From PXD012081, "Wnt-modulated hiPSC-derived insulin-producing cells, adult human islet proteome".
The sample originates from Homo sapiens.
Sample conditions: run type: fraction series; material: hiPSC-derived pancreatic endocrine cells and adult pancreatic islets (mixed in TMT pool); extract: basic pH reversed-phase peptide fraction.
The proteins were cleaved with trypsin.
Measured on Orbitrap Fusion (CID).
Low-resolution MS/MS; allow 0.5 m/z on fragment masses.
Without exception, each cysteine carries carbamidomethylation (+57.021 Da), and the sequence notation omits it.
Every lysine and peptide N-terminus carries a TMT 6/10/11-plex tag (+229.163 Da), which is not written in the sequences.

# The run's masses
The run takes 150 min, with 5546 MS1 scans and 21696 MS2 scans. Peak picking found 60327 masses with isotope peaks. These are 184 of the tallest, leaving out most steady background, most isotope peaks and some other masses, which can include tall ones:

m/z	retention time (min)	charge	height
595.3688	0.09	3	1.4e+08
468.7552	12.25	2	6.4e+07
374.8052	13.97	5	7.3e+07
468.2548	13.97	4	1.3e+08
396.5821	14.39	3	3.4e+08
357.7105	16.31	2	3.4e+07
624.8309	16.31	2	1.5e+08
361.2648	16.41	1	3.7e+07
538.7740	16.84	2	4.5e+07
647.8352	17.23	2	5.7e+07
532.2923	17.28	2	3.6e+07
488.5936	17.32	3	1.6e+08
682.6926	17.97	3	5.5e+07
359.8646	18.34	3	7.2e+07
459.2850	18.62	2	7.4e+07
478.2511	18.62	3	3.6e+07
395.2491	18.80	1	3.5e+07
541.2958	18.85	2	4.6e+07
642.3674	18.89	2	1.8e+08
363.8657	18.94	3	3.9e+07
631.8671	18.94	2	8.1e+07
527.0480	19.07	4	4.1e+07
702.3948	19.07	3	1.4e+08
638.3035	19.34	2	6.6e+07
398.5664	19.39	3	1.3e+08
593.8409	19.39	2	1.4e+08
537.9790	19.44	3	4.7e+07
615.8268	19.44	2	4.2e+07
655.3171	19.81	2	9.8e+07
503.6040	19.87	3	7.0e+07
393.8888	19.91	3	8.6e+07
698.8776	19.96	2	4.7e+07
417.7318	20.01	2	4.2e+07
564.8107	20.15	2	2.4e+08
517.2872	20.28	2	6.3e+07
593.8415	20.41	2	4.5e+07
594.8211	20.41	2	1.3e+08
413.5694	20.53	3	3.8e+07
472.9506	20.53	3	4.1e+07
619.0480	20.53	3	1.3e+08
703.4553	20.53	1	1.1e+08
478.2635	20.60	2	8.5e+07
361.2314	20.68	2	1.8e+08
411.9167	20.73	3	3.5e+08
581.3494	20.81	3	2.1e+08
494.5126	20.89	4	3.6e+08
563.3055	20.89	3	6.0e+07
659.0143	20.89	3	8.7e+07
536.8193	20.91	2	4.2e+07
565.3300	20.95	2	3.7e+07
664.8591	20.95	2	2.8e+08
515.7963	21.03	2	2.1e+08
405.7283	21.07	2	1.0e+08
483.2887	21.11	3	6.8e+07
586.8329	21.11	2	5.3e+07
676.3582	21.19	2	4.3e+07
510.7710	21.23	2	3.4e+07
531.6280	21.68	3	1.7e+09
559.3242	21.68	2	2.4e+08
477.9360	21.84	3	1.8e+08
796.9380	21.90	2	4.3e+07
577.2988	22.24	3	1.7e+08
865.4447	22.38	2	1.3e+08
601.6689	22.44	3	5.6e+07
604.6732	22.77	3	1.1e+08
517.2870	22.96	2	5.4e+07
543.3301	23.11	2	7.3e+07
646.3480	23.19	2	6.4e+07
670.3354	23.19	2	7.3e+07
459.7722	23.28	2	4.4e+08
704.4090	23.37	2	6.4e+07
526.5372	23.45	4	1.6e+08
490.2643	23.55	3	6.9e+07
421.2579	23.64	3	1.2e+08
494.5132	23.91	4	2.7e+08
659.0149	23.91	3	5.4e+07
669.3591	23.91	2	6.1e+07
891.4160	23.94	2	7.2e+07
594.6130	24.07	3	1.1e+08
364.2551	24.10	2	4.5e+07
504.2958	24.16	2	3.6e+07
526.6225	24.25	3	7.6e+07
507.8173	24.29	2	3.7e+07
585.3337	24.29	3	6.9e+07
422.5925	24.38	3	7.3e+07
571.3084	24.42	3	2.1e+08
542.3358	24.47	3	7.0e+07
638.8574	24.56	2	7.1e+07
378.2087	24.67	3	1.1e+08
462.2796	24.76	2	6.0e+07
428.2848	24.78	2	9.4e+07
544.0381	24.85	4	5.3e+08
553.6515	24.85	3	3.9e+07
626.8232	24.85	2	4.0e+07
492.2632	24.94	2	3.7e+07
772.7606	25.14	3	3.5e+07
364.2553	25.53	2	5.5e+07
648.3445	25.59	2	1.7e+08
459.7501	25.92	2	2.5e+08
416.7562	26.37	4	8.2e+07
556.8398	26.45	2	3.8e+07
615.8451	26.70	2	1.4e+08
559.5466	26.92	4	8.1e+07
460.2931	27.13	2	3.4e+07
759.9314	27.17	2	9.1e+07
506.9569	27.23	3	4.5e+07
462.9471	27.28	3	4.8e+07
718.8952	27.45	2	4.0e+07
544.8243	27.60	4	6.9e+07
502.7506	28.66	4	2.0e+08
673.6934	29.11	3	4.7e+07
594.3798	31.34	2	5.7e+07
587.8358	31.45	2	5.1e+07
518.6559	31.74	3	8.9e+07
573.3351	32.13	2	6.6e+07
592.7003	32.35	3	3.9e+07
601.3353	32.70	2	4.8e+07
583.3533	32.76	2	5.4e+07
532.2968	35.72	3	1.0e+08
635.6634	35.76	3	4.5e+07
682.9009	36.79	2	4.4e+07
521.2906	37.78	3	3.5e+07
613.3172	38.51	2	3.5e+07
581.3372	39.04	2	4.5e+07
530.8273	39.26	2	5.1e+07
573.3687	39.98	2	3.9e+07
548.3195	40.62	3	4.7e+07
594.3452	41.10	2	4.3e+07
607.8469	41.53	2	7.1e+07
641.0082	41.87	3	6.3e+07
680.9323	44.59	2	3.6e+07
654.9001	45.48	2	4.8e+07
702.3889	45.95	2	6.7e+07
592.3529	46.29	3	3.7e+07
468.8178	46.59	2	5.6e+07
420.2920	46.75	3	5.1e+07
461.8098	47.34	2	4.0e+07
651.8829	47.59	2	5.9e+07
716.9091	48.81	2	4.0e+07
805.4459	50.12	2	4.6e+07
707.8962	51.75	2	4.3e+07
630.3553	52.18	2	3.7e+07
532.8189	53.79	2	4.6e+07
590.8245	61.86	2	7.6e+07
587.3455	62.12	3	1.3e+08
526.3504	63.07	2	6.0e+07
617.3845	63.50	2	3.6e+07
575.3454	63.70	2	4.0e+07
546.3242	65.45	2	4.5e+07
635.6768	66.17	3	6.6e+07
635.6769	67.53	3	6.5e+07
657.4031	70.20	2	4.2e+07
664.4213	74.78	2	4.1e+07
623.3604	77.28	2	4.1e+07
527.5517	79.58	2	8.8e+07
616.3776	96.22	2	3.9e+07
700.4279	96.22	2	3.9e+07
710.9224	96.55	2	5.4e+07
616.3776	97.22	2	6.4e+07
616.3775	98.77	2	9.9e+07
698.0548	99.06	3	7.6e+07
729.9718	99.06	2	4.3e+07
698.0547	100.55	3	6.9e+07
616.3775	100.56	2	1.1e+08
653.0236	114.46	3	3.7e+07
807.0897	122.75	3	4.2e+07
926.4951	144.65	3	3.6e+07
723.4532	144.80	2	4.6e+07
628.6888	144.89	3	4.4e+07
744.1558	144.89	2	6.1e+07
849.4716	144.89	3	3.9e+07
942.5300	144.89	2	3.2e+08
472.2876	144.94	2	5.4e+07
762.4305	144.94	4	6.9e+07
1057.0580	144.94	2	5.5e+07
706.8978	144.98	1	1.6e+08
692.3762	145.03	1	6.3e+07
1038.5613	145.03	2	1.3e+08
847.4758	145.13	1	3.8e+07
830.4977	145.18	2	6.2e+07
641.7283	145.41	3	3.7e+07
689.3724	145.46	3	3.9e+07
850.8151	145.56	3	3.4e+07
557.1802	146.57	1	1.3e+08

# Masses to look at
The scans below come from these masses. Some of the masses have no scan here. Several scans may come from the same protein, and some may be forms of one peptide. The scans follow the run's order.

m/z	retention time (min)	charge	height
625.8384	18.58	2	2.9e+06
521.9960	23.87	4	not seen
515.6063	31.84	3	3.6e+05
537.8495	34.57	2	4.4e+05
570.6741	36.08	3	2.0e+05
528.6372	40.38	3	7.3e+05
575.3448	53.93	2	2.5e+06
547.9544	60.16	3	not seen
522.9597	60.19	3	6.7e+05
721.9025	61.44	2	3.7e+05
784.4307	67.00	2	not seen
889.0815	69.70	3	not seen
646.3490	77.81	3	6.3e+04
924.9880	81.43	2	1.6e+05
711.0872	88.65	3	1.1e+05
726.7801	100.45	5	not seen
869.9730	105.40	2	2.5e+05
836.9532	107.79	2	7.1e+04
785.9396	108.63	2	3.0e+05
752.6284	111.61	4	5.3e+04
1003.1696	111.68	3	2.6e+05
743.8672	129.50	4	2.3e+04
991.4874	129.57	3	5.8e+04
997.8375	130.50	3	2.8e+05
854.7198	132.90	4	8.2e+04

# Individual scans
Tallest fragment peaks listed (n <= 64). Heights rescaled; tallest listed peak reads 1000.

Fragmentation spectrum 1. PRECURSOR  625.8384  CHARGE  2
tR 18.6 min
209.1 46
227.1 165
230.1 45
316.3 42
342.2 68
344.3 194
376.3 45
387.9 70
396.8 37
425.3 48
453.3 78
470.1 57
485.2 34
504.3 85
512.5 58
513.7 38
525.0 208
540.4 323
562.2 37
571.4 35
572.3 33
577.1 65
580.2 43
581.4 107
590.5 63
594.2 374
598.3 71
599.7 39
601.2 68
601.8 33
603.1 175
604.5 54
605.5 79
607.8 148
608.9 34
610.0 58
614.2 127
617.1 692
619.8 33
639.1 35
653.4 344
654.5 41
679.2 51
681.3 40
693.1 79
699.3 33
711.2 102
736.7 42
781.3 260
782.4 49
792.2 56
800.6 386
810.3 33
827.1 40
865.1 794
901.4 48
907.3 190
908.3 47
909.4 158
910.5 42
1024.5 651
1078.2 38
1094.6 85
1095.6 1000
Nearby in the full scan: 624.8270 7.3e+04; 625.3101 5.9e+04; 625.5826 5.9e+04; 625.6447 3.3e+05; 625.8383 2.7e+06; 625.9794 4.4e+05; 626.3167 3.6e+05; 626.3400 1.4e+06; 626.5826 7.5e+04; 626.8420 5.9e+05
Likeliest peptide: NPVLQQDAH
Probability correct: 0.99
Protein: CD276 antigen (CD276, Q5ZPR3)
Fragment annotation:
227.1 y2
342.2 y3
470.1 y4
598.3 y5
711.2 y6
810.3 y7
907.3 y8
344.3 b1
540.4 b3
653.4 b4
781.3 b5
909.4 b6
1024.5 b7
1095.6 b8
209.1 y2-H2O
580.2 y5-H2O
316.3 a1
617.1 prec-H2O^2
654.5 b4+i
782.4 b5+i
908.3 y8+i
910.5 b6+i

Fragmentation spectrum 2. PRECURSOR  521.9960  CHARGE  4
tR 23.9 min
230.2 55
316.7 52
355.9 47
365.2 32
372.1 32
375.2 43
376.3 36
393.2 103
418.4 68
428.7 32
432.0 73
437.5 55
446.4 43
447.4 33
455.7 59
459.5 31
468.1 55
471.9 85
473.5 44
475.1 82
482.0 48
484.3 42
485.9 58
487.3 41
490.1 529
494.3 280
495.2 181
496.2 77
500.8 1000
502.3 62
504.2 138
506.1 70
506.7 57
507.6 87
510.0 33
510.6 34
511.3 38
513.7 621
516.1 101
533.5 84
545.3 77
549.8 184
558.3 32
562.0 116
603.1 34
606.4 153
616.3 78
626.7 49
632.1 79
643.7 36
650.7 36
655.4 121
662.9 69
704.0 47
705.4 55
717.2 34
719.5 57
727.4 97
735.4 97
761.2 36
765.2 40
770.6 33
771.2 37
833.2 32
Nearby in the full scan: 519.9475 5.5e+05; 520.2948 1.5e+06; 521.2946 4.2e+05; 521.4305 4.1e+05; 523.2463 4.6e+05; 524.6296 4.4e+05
Likeliest peptide: DSIACGHQLIEHCCR
Probability correct: 0.99
Protein: Zinc finger FYVE domain-containing protein 26 (ZFYVE26, Q68DK2)
Fragment annotation:
632.1 y4
761.2 y5
494.3 y7^2
655.4 y10^2
735.4 y11^2
432.0 b2
545.3 b3
616.3 b4
549.8 b8^2
606.4 b9^2
727.4 b11^2

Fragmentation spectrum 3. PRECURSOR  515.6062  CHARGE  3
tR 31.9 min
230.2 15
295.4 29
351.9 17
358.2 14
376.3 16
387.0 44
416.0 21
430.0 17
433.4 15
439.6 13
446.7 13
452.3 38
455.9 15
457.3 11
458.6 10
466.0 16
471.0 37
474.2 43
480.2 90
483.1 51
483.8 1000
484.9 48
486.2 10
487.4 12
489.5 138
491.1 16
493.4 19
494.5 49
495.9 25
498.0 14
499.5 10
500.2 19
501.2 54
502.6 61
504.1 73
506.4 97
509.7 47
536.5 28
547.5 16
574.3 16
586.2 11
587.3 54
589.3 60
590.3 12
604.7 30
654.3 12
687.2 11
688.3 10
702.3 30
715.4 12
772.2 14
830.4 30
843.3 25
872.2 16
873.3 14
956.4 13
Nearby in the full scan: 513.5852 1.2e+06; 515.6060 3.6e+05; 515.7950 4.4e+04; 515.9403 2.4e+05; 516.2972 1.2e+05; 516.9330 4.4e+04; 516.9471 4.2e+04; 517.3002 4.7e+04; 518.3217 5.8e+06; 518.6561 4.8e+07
Likeliest peptide: EDIQGALHNYR
Probability correct: 0.99
Protein: Epidermal growth factor receptor kinase substrate 8-like protein 1 (EPS8L1, Q8TE68)
Fragment annotation:
452.3 y3
589.3 y4
702.3 y5
830.4 y7
480.2 y8^2
536.5 y9^2
474.2 b2
587.3 b3
843.3 b6
509.7 prec-H2O^3
590.3 y4+i

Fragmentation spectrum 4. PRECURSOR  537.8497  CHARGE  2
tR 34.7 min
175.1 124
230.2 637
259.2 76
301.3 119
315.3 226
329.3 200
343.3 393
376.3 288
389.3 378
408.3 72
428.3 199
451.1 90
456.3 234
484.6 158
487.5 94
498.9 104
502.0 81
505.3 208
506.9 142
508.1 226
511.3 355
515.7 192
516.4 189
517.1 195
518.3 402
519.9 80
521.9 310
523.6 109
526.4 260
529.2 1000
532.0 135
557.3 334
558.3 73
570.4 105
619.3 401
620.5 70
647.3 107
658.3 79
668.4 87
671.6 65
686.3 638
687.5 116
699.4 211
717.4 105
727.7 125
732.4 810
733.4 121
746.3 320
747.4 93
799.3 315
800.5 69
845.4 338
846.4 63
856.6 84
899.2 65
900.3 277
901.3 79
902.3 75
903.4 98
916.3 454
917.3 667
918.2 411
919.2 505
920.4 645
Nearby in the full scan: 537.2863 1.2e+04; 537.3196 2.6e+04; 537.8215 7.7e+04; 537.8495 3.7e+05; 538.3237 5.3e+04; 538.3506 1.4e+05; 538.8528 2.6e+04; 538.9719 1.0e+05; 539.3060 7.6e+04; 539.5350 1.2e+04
Likeliest peptide: no peptide assigned

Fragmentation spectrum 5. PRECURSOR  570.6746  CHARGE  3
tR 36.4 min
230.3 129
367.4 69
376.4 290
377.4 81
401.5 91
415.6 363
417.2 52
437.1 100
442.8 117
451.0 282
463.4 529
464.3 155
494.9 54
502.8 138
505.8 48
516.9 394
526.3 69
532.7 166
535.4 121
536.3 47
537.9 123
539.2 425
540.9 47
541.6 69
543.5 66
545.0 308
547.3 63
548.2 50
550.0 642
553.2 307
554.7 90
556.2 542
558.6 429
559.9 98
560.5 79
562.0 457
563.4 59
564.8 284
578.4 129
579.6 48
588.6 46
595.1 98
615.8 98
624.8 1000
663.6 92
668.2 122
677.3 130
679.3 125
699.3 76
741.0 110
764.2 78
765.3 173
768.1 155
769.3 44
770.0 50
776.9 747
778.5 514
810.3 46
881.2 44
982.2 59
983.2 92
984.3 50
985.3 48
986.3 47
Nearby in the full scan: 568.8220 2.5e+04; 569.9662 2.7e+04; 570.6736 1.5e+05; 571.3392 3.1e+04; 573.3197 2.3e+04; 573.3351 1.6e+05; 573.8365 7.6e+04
Likeliest peptide: KLEAMTN[Deamidated]SK
Probability correct: 0.99
Protein: Vinculin (VCL, P18206)
Fragment annotation:
376.4 y1
463.4 y2
578.4 y3
679.3 y4
810.3 y5
505.8 y7^2
415.6 b3^2
451.0 b4^2
624.8 b7^2
668.2 b8^2
560.5 y3-H2O
564.8 prec-H2O^3
377.4 y1+i
464.3 y2+i
579.6 y3+i

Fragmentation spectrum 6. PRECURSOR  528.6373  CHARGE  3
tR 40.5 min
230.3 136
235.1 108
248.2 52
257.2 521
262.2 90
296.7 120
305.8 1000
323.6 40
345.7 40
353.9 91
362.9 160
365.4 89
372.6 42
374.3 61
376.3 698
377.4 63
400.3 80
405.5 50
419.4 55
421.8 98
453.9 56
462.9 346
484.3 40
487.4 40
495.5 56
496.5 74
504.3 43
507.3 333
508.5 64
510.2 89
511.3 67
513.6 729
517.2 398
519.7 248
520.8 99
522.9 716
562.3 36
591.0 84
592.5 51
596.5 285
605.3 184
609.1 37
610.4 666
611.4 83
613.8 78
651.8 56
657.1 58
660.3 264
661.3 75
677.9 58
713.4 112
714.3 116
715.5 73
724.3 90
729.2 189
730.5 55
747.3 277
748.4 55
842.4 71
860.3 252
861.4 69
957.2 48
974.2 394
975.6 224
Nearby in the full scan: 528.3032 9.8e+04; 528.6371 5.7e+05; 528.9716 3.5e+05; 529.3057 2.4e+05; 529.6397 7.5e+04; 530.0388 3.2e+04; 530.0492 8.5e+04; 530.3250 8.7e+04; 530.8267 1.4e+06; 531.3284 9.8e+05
Likeliest peptide: YM[Oxidation]AIIHPLQPR
Probability correct: 0.95
Protein: Substance-P receptor (TACR1, P25103)
Fragment annotation:
257.2 y4^2
610.4 y5
305.8 y5^2
747.3 y6
374.3 y6^2
860.3 y7
596.5 y10^2
724.3 b4
974.2 b6
611.4 y5+i
748.4 y6+i
861.4 y7+i

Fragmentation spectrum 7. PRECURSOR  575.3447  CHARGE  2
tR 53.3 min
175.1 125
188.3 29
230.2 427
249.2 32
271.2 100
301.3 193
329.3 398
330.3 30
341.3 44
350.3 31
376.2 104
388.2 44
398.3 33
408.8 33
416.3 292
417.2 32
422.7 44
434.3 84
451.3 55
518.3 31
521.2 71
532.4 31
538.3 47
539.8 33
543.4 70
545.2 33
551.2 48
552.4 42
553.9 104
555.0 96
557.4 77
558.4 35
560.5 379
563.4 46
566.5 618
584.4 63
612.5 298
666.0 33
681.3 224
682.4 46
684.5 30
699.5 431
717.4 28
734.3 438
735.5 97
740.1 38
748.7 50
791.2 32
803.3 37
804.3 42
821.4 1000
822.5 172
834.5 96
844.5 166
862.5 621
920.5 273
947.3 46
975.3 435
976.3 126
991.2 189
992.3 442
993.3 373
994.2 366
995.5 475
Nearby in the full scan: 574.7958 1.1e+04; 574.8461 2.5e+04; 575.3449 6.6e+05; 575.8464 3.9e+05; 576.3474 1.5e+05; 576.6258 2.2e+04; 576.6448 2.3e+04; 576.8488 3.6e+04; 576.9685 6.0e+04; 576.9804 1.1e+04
Likeliest peptide: VSPVSYLR
Probability correct: 0.99
Protein: Nuclear pore membrane glycoprotein 210 (NUP210, Q8TEM1)
Fragment annotation:
175.1 y1
451.3 y3
538.3 y4
734.3 y6
821.4 y7
329.3 b1
416.3 b2
612.5 b4
699.5 b5
862.5 b6
271.2 y2-NH3
434.3 y3-NH3
717.4 y6-NH3
398.3 b2-H2O
681.3 b5-H2O
844.5 b6-H2O
301.3 a1
388.2 a2
584.4 a4
834.5 a6
566.5 prec-H2O^2
417.2 b2+i
682.4 b5-H2O+i
735.5 y6+i
822.5 y7+i

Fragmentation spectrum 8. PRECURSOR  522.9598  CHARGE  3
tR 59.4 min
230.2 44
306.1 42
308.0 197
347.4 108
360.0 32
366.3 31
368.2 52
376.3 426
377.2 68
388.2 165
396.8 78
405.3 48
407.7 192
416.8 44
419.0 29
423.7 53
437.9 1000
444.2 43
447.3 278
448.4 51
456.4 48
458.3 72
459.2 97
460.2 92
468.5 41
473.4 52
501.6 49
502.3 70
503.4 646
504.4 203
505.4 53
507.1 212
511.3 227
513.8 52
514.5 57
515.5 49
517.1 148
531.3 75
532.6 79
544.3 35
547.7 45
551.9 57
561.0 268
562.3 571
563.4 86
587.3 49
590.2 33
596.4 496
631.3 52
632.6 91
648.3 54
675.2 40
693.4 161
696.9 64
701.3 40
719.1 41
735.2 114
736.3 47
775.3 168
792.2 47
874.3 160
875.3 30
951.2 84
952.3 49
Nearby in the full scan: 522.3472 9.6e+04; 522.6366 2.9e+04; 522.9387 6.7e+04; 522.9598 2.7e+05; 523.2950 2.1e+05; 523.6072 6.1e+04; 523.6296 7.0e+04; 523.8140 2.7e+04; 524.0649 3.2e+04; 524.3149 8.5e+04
Likeliest peptide: TISPM[Oxidation]VMDAK
Probability correct: 0.99
Protein: Vinculin (VCL, P18206)
Fragment annotation:
376.3 y1
447.3 y2
562.3 y3
693.4 y4
347.4 y4^2
396.8 y5^2
444.2 b2
531.3 b3
775.3 b5
437.9 b6^2
561.0 b8^2
596.4 b9^2
544.3 y3-H2O
503.4 b7^2 or a3
517.1 prec-H2O^3
377.2 y1+i
448.4 y2+i
563.4 y3+i

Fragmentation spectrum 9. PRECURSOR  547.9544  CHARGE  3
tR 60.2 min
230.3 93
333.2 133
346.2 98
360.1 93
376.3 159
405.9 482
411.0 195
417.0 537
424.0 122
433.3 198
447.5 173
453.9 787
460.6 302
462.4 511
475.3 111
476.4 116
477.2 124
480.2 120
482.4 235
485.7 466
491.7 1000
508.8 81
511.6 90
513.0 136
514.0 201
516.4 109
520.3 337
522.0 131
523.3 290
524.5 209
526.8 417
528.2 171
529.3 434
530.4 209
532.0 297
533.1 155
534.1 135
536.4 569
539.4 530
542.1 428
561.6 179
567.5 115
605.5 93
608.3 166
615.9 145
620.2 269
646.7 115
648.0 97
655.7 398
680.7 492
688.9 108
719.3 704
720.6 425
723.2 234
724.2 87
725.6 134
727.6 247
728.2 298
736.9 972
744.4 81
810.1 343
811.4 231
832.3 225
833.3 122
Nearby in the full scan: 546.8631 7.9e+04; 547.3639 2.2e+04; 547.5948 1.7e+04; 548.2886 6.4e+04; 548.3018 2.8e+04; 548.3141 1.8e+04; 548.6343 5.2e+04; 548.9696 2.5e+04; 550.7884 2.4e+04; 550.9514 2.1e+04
Likeliest peptide: FVSGVLSDQM[Oxidation]SAR
Probability correct: 0.99
Protein: Glucose-6-phosphate exchanger SLC37A4 (SLC37A4, O43826)
Fragment annotation:
333.2 y3
480.2 y4
608.3 y5
723.2 y6
810.1 y7
405.9 y7^2
462.4 y8^2
511.6 y9^2
620.2 b4
719.3 b5
832.3 b6
417.0 b6^2
460.6 b7^2
655.7 b10^2
542.1 prec-H2O^3
724.2 y6+i
833.3 b6+i

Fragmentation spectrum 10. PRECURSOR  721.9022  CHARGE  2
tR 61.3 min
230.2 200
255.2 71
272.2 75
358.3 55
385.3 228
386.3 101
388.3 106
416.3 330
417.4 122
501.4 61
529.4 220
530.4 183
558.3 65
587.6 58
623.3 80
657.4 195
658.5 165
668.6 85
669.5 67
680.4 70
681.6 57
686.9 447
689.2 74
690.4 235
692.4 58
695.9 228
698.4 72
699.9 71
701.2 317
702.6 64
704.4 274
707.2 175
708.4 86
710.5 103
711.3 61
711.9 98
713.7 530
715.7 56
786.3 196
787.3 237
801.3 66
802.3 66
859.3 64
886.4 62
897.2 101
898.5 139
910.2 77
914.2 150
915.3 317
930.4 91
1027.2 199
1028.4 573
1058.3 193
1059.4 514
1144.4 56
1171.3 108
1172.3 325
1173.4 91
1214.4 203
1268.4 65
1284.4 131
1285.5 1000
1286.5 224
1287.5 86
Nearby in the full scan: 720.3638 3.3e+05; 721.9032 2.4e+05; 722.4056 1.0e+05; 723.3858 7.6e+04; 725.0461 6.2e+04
Likeliest peptide: WLQGSQELPR
Probability correct: 0.99
Protein: Immunoglobulin alpha-2 heavy chain (P0DOX2) (or a close relative)
Fragment annotation:
272.2 y2
385.3 y3
786.3 y7
416.3 b1
529.4 b2
657.4 b3
801.3 b5
255.2 y2-NH3
388.3 a1
501.4 a2
713.7 prec-NH3^2
417.4 b1+i

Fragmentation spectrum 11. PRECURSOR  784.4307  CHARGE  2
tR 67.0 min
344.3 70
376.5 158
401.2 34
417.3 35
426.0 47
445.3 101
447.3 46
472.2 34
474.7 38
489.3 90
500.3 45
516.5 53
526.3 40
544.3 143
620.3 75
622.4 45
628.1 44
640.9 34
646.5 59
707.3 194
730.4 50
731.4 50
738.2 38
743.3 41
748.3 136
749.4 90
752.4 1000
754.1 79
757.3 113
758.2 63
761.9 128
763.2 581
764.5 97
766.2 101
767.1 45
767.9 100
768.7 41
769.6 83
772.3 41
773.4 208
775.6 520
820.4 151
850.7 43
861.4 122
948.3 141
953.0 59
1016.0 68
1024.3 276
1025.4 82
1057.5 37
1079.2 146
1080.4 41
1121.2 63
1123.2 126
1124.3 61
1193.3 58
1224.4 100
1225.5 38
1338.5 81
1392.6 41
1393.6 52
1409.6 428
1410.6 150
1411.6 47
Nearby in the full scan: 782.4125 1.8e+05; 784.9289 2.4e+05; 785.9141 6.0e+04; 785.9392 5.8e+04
Likeliest peptide: NTVYLQMNSLR
Probability correct: 0.99
Protein: Immunoglobulin alpha-2 heavy chain (P0DOX2)
Fragment annotation:
489.3 y4
620.3 y5
748.3 y6
861.4 y7
1024.3 y8
1224.4 y10
344.3 b1
445.3 b2
544.3 b3
707.3 b4
820.4 b5
948.3 b6
1393.6 b10
472.2 y4-NH3
730.4 y6-H2O
731.4 y6-NH3
526.3 b3-H2O
417.3 a2
775.6 prec-H2O^2
1025.4 y8+i
1225.5 y10+i

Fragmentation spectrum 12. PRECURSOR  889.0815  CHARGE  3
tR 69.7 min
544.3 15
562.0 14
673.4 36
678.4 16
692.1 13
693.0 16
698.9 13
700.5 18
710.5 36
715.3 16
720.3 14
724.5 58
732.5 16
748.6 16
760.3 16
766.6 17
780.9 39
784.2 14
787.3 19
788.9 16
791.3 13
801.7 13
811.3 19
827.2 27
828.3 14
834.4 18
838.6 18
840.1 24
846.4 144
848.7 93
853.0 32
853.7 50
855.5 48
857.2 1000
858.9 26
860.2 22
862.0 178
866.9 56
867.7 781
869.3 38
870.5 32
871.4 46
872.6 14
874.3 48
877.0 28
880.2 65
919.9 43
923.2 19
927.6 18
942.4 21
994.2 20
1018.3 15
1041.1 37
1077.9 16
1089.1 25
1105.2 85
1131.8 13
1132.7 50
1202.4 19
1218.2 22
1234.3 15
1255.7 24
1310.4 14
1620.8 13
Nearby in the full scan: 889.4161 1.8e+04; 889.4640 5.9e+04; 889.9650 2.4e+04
Likeliest peptide: TATVGGAMM[Oxidation]GSTHIYDMSTVM[Oxidation]SR
Probability correct: 0.35
Runners-up: TATVGGAMM[Oxidation]GSTHIYDM[Oxidation]STVMSR - 0.30; TATVGGAM[Oxidation]MGSTHIYDMSTVM[Oxidation]SR - 0.10; TATVGGAM[Oxidation]MGSTHIYDM[Oxidation]STVMSR - 0.10
The doubt is over which residue is modified.
Protein: Splicing factor 3B subunit 2 (SF3B2, Q13435)
Fragment annotation (first sequence):
827.2 y7
942.4 y8
1105.2 y9
874.3 y15^2
1132.7 y21^2
724.5 b13^2
780.9 b14^2
862.0 b15^2
919.9 b16^2
828.3 y7+i

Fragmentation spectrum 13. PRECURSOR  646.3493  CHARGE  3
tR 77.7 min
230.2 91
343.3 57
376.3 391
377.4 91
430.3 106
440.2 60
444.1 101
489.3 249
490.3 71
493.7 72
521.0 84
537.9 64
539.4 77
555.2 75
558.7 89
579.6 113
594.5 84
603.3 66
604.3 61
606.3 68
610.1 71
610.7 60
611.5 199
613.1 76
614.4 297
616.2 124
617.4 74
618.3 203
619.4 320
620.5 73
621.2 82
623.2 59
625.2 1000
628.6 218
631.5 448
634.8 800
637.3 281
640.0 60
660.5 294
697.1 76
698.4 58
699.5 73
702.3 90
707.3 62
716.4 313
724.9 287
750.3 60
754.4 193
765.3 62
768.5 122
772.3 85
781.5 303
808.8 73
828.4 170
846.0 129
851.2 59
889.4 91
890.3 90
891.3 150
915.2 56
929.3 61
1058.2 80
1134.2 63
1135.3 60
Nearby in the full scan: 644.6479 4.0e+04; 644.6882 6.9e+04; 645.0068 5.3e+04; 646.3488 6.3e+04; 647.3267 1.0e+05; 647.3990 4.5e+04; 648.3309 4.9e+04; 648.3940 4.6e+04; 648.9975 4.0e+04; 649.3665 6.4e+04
Likeliest peptide: IQDLETENM[Oxidation]ELK
Probability correct: 0.99
Protein: PTB domain-containing engulfment adapter protein 1 (GULP1, Q9UBP9)
Fragment annotation:
376.3 y1
489.3 y2
618.3 y3
765.3 y4
440.2 y5^2
555.2 y7^2
619.4 y8^2
343.3 b1
699.5 b4
828.4 b5
929.3 b6
660.5 b9^2
781.5 b11^2
521.0 b7-H2O^2
772.3 b11-H2O^2
724.9 b10^2 or y10-H2O^2
377.4 y1+i
490.3 y2+i

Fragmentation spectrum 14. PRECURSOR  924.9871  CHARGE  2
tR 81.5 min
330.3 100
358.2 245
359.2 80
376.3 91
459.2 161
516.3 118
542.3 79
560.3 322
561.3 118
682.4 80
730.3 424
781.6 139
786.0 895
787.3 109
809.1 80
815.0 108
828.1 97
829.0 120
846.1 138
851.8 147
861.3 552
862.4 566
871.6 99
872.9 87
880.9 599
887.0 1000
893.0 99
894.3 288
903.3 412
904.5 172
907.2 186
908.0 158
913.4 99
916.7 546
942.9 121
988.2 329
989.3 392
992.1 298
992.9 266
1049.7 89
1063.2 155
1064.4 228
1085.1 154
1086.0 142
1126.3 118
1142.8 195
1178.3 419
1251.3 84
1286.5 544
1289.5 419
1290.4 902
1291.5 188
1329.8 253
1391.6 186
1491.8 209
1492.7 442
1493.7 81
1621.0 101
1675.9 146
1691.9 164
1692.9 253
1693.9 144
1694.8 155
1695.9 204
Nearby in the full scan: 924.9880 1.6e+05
Likeliest peptide: QTTPESDFNLQALR
Probability correct: 0.90
Protein: HAUS augmin-like complex subunit 6 (HAUS6, Q7Z4H7)
Fragment annotation:
861.3 y7
1063.2 y9
1289.5 y11
1491.8 y13
358.2 b1
459.2 b2
560.3 b3
786.0 b5
988.2 b7
542.3 b3-H2O
330.3 a1
916.7 prec-NH3^2
561.3 b3+i

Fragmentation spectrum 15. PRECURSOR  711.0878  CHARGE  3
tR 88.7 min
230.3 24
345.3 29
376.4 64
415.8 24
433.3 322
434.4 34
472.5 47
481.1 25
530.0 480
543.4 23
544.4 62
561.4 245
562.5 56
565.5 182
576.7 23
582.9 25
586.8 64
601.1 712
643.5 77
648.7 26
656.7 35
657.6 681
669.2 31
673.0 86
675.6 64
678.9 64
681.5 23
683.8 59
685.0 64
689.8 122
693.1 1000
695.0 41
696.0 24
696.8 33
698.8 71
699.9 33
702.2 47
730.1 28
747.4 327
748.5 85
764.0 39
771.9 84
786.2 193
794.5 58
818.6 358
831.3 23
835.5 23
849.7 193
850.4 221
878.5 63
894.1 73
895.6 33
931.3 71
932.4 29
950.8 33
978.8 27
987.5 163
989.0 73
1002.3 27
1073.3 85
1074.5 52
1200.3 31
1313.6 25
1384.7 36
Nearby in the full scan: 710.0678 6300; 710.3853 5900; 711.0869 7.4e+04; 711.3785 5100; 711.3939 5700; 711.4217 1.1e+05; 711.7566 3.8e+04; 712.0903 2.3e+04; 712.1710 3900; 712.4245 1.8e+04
Likeliest peptide: DKQLDAAIAWQGK
Probability correct: 0.99
Protein: Protein misato homolog 1 (MSTO1, Q9BUK6)
Fragment annotation:
376.4 y1
433.3 y2
561.4 y3
747.4 y4
818.6 y5
894.1 y12^2
345.3 b1
415.8 b3^2
530.0 b5^2
565.5 b6^2
601.1 b7^2
657.6 b8^2
693.1 b9^2
786.2 b10^2
850.4 b11^2
878.5 b12^2
543.4 y3-H2O
544.4 y3-NH3
434.4 y2+i
562.5 y3+i
748.5 y4+i

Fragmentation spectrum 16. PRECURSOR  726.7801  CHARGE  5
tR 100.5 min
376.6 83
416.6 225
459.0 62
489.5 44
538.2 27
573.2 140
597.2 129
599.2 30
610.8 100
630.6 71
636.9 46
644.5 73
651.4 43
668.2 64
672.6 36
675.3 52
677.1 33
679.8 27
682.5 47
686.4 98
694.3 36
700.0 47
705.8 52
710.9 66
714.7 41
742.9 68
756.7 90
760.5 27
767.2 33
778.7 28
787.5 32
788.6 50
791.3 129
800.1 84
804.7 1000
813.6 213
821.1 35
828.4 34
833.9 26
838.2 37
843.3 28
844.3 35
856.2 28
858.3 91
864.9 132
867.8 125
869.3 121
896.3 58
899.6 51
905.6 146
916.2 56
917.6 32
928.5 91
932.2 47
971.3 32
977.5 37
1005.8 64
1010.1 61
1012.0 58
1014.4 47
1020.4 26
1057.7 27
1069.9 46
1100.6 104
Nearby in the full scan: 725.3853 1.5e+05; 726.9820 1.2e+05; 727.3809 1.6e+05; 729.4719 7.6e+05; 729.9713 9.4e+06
Likeliest peptide: ADFREPNAEVPRPIPHIGPDYIPTEEERR
Probability correct: 0.99
Protein: OCIA domain-containing protein 1 (OCIAD1, Q9NX40)
Fragment annotation:
597.2 y9^2
1010.1 y17^2
791.3 y20^3
686.4 b16^3
813.6 b20^3
867.8 b21^3
1100.6 b27^3
928.5 b6-NH3 or y24^3

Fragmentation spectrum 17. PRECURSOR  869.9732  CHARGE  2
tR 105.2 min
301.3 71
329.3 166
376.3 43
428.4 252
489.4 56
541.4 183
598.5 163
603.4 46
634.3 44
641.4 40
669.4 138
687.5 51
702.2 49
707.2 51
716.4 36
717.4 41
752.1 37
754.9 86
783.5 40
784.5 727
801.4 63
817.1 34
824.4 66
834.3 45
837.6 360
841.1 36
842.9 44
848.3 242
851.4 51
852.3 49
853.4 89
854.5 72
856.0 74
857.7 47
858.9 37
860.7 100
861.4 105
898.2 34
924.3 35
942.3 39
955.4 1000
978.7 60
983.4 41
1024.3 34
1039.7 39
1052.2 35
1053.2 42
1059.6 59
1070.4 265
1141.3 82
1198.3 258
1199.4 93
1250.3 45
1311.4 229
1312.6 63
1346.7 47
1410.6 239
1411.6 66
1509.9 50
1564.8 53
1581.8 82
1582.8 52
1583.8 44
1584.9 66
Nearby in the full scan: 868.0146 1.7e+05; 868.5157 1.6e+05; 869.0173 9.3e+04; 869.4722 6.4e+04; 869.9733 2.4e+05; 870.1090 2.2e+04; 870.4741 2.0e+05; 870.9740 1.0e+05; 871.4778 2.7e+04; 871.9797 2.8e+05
Likeliest peptide: VVLGAN[Deamidated]GTYSCLVR
Probability correct: 0.99
Protein: CD276 antigen (CD276, Q5ZPR3)
Fragment annotation:
634.3 y5
955.4 y8
1070.4 y9
1141.3 y10
1198.3 y11
1311.4 y12
1410.6 y13
329.3 b1
428.4 b2
541.4 b3
598.5 b4
669.4 b5
784.5 b6
1564.8 b13
824.4 b7-NH3
301.3 a1
641.4 a5
860.7 prec-H2O^2
1199.4 y11+i
1312.6 y12+i
1411.6 y13+i

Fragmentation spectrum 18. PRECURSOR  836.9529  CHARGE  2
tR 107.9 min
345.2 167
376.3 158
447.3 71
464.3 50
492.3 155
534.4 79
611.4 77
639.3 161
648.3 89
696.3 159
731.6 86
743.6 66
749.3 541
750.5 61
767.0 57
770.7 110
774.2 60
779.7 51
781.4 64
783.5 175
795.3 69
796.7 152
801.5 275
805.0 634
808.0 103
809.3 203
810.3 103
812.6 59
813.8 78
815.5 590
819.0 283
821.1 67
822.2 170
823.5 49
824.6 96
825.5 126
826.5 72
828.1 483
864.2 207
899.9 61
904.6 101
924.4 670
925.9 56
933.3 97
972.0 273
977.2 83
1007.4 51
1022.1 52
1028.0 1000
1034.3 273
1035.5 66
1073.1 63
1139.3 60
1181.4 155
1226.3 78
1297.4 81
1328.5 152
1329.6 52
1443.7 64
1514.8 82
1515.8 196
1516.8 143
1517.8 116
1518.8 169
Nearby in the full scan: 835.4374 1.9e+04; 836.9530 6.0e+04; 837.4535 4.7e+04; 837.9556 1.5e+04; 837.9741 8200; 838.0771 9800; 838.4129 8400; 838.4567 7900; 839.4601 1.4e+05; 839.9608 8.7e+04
Likeliest peptide: DFFGLDTNSAK
Probability correct: 0.99
Protein: FMR1-interacting protein NUFIP1 (NUFIP1, Q9UHK0)
Fragment annotation:
376.3 y1
447.3 y2
534.4 y3
648.3 y4
749.3 y5
864.2 y6
977.2 y7
1034.3 y8
1181.4 y9
1328.5 y10
345.2 b1
492.3 b2
639.3 b3
696.3 b4
809.3 b5
924.4 b6
1139.3 b8
1226.3 b9
1297.4 b10
1007.4 b7-H2O
464.3 a2
611.4 a3
781.4 a5
828.1 prec-H2O^2
750.5 y5+i
810.3 b5+i
1329.6 y10+i

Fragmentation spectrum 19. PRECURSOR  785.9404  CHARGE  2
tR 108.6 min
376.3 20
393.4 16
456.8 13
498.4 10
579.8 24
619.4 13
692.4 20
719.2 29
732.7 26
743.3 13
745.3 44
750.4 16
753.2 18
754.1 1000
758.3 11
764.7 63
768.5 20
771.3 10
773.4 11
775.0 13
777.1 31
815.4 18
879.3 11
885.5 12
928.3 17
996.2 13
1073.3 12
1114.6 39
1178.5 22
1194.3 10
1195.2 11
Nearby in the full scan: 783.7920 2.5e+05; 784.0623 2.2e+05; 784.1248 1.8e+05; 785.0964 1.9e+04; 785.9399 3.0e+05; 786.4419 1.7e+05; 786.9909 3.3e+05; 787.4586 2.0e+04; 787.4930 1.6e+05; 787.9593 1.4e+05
Likeliest peptide: YWLM[Oxidation]LNEK
Probability correct: 0.90
Protein: Prostaglandin E synthase 2 (PTGES2, Q9H7Z7)
Fragment annotation:
376.3 y1
732.7 y4
692.4 b3
777.1 prec-H2O^2

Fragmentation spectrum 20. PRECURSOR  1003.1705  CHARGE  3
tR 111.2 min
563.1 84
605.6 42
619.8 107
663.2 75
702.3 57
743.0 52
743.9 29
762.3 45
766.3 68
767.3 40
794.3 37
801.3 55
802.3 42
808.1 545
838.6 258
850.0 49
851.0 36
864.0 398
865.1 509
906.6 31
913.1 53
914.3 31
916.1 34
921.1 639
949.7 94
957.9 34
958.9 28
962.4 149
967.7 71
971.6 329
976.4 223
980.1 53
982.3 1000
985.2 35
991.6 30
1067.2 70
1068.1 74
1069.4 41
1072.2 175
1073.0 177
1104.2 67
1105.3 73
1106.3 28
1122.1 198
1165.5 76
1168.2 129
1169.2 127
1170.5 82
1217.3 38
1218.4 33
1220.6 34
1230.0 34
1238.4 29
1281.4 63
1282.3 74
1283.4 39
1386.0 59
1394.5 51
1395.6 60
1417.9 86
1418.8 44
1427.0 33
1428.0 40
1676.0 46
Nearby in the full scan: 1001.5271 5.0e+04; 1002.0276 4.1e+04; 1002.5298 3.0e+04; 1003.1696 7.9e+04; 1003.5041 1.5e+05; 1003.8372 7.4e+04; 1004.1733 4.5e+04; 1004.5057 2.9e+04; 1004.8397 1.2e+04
Likeliest peptide: YKYPNISCELLTSDVSQM[Oxidation]NDR
Probability correct: 0.99
Protein: Serine/threonine-protein phosphatase 6 regulatory subunit 3 (PPP6R3, Q5H9R7)
Fragment annotation:
766.3 y6
865.1 y7
1394.5 y12
762.3 y13^2
563.1 b5^2
619.8 b6^2
743.0 b8^2
864.0 b10^2
1072.2 b14^2
1122.1 b15^2
962.4 y8-H2O or b12-H2O^2
767.3 y6+i

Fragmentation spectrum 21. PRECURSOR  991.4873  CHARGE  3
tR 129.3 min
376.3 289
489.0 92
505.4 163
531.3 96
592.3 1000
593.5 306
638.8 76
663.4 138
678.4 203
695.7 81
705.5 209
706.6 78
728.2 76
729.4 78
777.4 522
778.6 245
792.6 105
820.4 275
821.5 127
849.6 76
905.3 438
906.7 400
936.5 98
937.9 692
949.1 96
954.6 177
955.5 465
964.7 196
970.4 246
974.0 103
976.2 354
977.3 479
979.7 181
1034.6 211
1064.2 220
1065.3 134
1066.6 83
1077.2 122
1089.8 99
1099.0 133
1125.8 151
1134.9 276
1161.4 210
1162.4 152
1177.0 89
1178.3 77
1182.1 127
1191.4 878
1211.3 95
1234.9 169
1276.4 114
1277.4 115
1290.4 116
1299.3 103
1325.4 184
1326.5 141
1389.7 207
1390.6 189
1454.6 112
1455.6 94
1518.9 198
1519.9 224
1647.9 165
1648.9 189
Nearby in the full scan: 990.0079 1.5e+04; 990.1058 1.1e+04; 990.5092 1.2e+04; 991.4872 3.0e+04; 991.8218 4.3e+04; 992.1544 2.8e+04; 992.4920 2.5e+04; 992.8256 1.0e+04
Likeliest peptide: SLTFVQAGQDLEENM[Oxidation]DEDISEK
Probability correct: 0.99
Protein: NudC domain-containing protein 1 (NUDCD1, Q96RS6)
Fragment annotation:
376.3 y1
505.4 y2
592.3 y3
705.5 y4
820.4 y5
1064.2 y7
1211.3 y8
1325.4 y9
663.4 y9^2
1454.6 y10
728.2 y10^2
792.6 y11^2
906.7 y13^2
970.4 y14^2
1034.6 y16^2
1099.0 y17^2
531.3 b3
678.4 b4
777.4 b5
905.3 b6
976.2 b7
638.8 b10^2
1389.7 b11
695.7 b11^2
1518.9 b12
1647.9 b13
1077.2 b17^2
1134.9 b18^2
1191.4 b19^2
1234.9 b20^2
1299.3 b21^2
1182.1 b19-H2O^2
593.5 y3+i
706.6 y4+i
778.6 b5+i
821.5 y5+i
1065.3 y7+i
1326.5 y9+i
1390.6 b11+i
1455.6 y10+i
1519.9 b12+i
1648.9 b13+i

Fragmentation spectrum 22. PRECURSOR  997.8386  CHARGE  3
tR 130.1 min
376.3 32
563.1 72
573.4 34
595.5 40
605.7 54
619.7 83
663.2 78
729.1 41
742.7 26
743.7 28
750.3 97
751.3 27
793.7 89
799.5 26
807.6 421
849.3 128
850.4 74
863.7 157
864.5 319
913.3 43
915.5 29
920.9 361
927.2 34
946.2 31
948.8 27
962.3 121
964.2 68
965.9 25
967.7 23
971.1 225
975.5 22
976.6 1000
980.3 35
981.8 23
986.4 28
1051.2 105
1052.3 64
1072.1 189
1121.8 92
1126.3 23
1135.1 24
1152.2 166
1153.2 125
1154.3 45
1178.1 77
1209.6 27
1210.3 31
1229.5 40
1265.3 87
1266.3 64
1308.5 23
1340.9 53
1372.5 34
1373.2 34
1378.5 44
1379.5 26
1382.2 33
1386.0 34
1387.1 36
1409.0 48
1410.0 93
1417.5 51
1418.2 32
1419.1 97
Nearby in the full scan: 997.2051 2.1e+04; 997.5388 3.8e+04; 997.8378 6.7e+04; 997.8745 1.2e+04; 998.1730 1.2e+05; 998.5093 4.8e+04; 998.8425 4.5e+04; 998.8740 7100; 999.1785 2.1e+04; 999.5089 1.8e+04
Compared with scan 20, the neutral mass is about 16.00 Da lighter. Shared peaks include scan 20's b6^2, b8^2, b10^2 and b14^2. Shifted by that mass: scan 20's y7 to 849.3, y12 to 1378.5.
Likeliest peptide: YKYPNISCELLTSDVSQMNDR
Probability correct: 0.99
Protein: Serine/threonine-protein phosphatase 6 regulatory subunit 3 (PPP6R3, Q5H9R7)
Fragment annotation:
663.2 y5
849.3 y7
964.2 y8
1051.2 y9
1152.2 y10
1265.3 y11
1378.5 y12
913.3 b3
619.7 b6^2
742.7 b8^2
807.6 b9^2
863.7 b10^2
920.9 b11^2
971.1 b12^2
1072.1 b14^2
1409.0 b20^2
946.2 y8-H2O
750.3 b2 or y6
962.3 b12-H2O^2 or b12-NH3^2
1121.8 b15^2 or y19^2
850.4 y7+i
1052.3 y9+i
1153.2 y10+i
1266.3 y11+i
1379.5 y12+i

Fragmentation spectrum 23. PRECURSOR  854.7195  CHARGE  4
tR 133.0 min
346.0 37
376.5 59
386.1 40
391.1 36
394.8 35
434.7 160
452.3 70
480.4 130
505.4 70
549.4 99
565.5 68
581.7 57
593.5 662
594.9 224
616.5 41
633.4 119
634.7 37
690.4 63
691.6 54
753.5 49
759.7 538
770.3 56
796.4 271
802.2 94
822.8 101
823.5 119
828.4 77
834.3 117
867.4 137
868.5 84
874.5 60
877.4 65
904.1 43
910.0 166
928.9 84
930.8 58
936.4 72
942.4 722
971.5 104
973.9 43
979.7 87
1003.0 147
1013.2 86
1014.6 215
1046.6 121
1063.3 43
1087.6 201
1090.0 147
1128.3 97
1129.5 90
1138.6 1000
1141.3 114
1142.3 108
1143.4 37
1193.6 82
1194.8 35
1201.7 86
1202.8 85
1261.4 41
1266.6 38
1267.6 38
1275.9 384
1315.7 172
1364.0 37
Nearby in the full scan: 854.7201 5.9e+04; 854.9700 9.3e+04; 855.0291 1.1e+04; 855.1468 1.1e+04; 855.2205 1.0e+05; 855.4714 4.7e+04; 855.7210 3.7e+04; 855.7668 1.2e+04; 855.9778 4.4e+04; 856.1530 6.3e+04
Likeliest peptide: SYLPPPEQPSSGSLKVEFFPHQEK
Probability correct: 0.99
Protein: RNA-binding protein 26 (RBM26, Q5T8P6)
Fragment annotation:
376.5 y1
505.4 y2
633.4 y3
867.4 y5
1014.6 y6
581.7 y7^2
930.8 y11^2
1003.0 y13^2
1046.6 y14^2
1090.0 y15^2
802.2 y17^3
1364.0 y20^2
979.7 y22^3
480.4 b2
593.5 b3
690.4 b4
1128.3 b17^2
1201.7 b18^2
928.9 b21^3
971.5 b22^3
616.5 y3-NH3
452.3 a2
565.5 a3
868.5 y5+i

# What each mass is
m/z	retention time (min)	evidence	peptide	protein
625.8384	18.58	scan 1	NPVLQQDAH	CD276
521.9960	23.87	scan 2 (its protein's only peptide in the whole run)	DSIACGHQLIEHCCR	ZFYVE26 (rests on one peptide)
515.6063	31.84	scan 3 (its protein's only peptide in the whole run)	EDIQGALHNYR	EPS8L1 (rests on one peptide)
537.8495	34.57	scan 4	unknown	-
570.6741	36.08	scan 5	KLEAMTN[Deamidated]SK	VCL
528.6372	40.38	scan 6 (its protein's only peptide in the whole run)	YM[Oxidation]AIIHPLQPR	TACR1 (rests on one peptide)
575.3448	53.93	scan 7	VSPVSYLR	NUP210
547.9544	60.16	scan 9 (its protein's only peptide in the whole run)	FVSGVLSDQM[Oxidation]SAR	SLC37A4 (rests on one peptide)
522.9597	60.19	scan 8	TISPM[Oxidation]VMDAK	VCL
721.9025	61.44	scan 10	WLQGSQELPR	Immunoglobulin alpha-2 heavy chain (P0DOX2) (or a close relative)
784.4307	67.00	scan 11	NTVYLQMNSLR	Immunoglobulin alpha-2 heavy chain (P0DOX2)
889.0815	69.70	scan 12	TATVGGAMM[Oxidation]GSTHIYDMSTVM[Oxidation]SR (site uncertain)	SF3B2
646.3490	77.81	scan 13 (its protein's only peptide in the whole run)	IQDLETENM[Oxidation]ELK	GULP1 (rests on one peptide)
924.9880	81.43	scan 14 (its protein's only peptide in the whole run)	QTTPESDFNLQALR	HAUS6 (rests on one peptide)
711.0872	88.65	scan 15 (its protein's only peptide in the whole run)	DKQLDAAIAWQGK	MSTO1 (rests on one peptide)
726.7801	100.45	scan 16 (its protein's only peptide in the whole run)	ADFREPNAEVPRPIPHIGPDYIPTEEERR	OCIAD1 (rests on one peptide)
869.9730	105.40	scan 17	VVLGAN[Deamidated]GTYSCLVR	CD276
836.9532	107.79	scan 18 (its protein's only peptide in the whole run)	DFFGLDTNSAK	NUFIP1 (rests on one peptide)
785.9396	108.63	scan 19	YWLM[Oxidation]LNEK	PTGES2
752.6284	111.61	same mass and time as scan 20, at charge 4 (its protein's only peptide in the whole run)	YKYPNISCELLTSDVSQM[Oxidation]NDR	PPP6R3 (rests on one peptide)
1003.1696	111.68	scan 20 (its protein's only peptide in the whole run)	YKYPNISCELLTSDVSQM[Oxidation]NDR	PPP6R3 (rests on one peptide)
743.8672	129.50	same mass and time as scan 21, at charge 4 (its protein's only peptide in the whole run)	SLTFVQAGQDLEENM[Oxidation]DEDISEK	NUDCD1 (rests on one peptide)
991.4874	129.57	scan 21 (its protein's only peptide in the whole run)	SLTFVQAGQDLEENM[Oxidation]DEDISEK	NUDCD1 (rests on one peptide)
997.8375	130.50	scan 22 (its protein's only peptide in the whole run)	YKYPNISCELLTSDVSQMNDR	PPP6R3 (rests on one peptide)
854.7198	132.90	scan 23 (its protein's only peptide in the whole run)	SYLPPPEQPSSGSLKVEFFPHQEK	RBM26 (rests on one peptide)

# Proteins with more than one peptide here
- Scans 1 and 17: 2 peptides of CD276 antigen (CD276, Q5ZPR3). These scans cover residues 210-232 of its 534 residues.
- Scans 5 and 8: 2 peptides of Vinculin (VCL, P18206). These scans cover residues 373-381 and 793-802 of its 1134 residues.
- Scans 10 and 11: 2 peptides of Immunoglobulin alpha-2 heavy chain (P0DOX2). These scans cover residues 76-86 and 366-375 of its 455 residues. 1 of the peptides could also come from a close relative.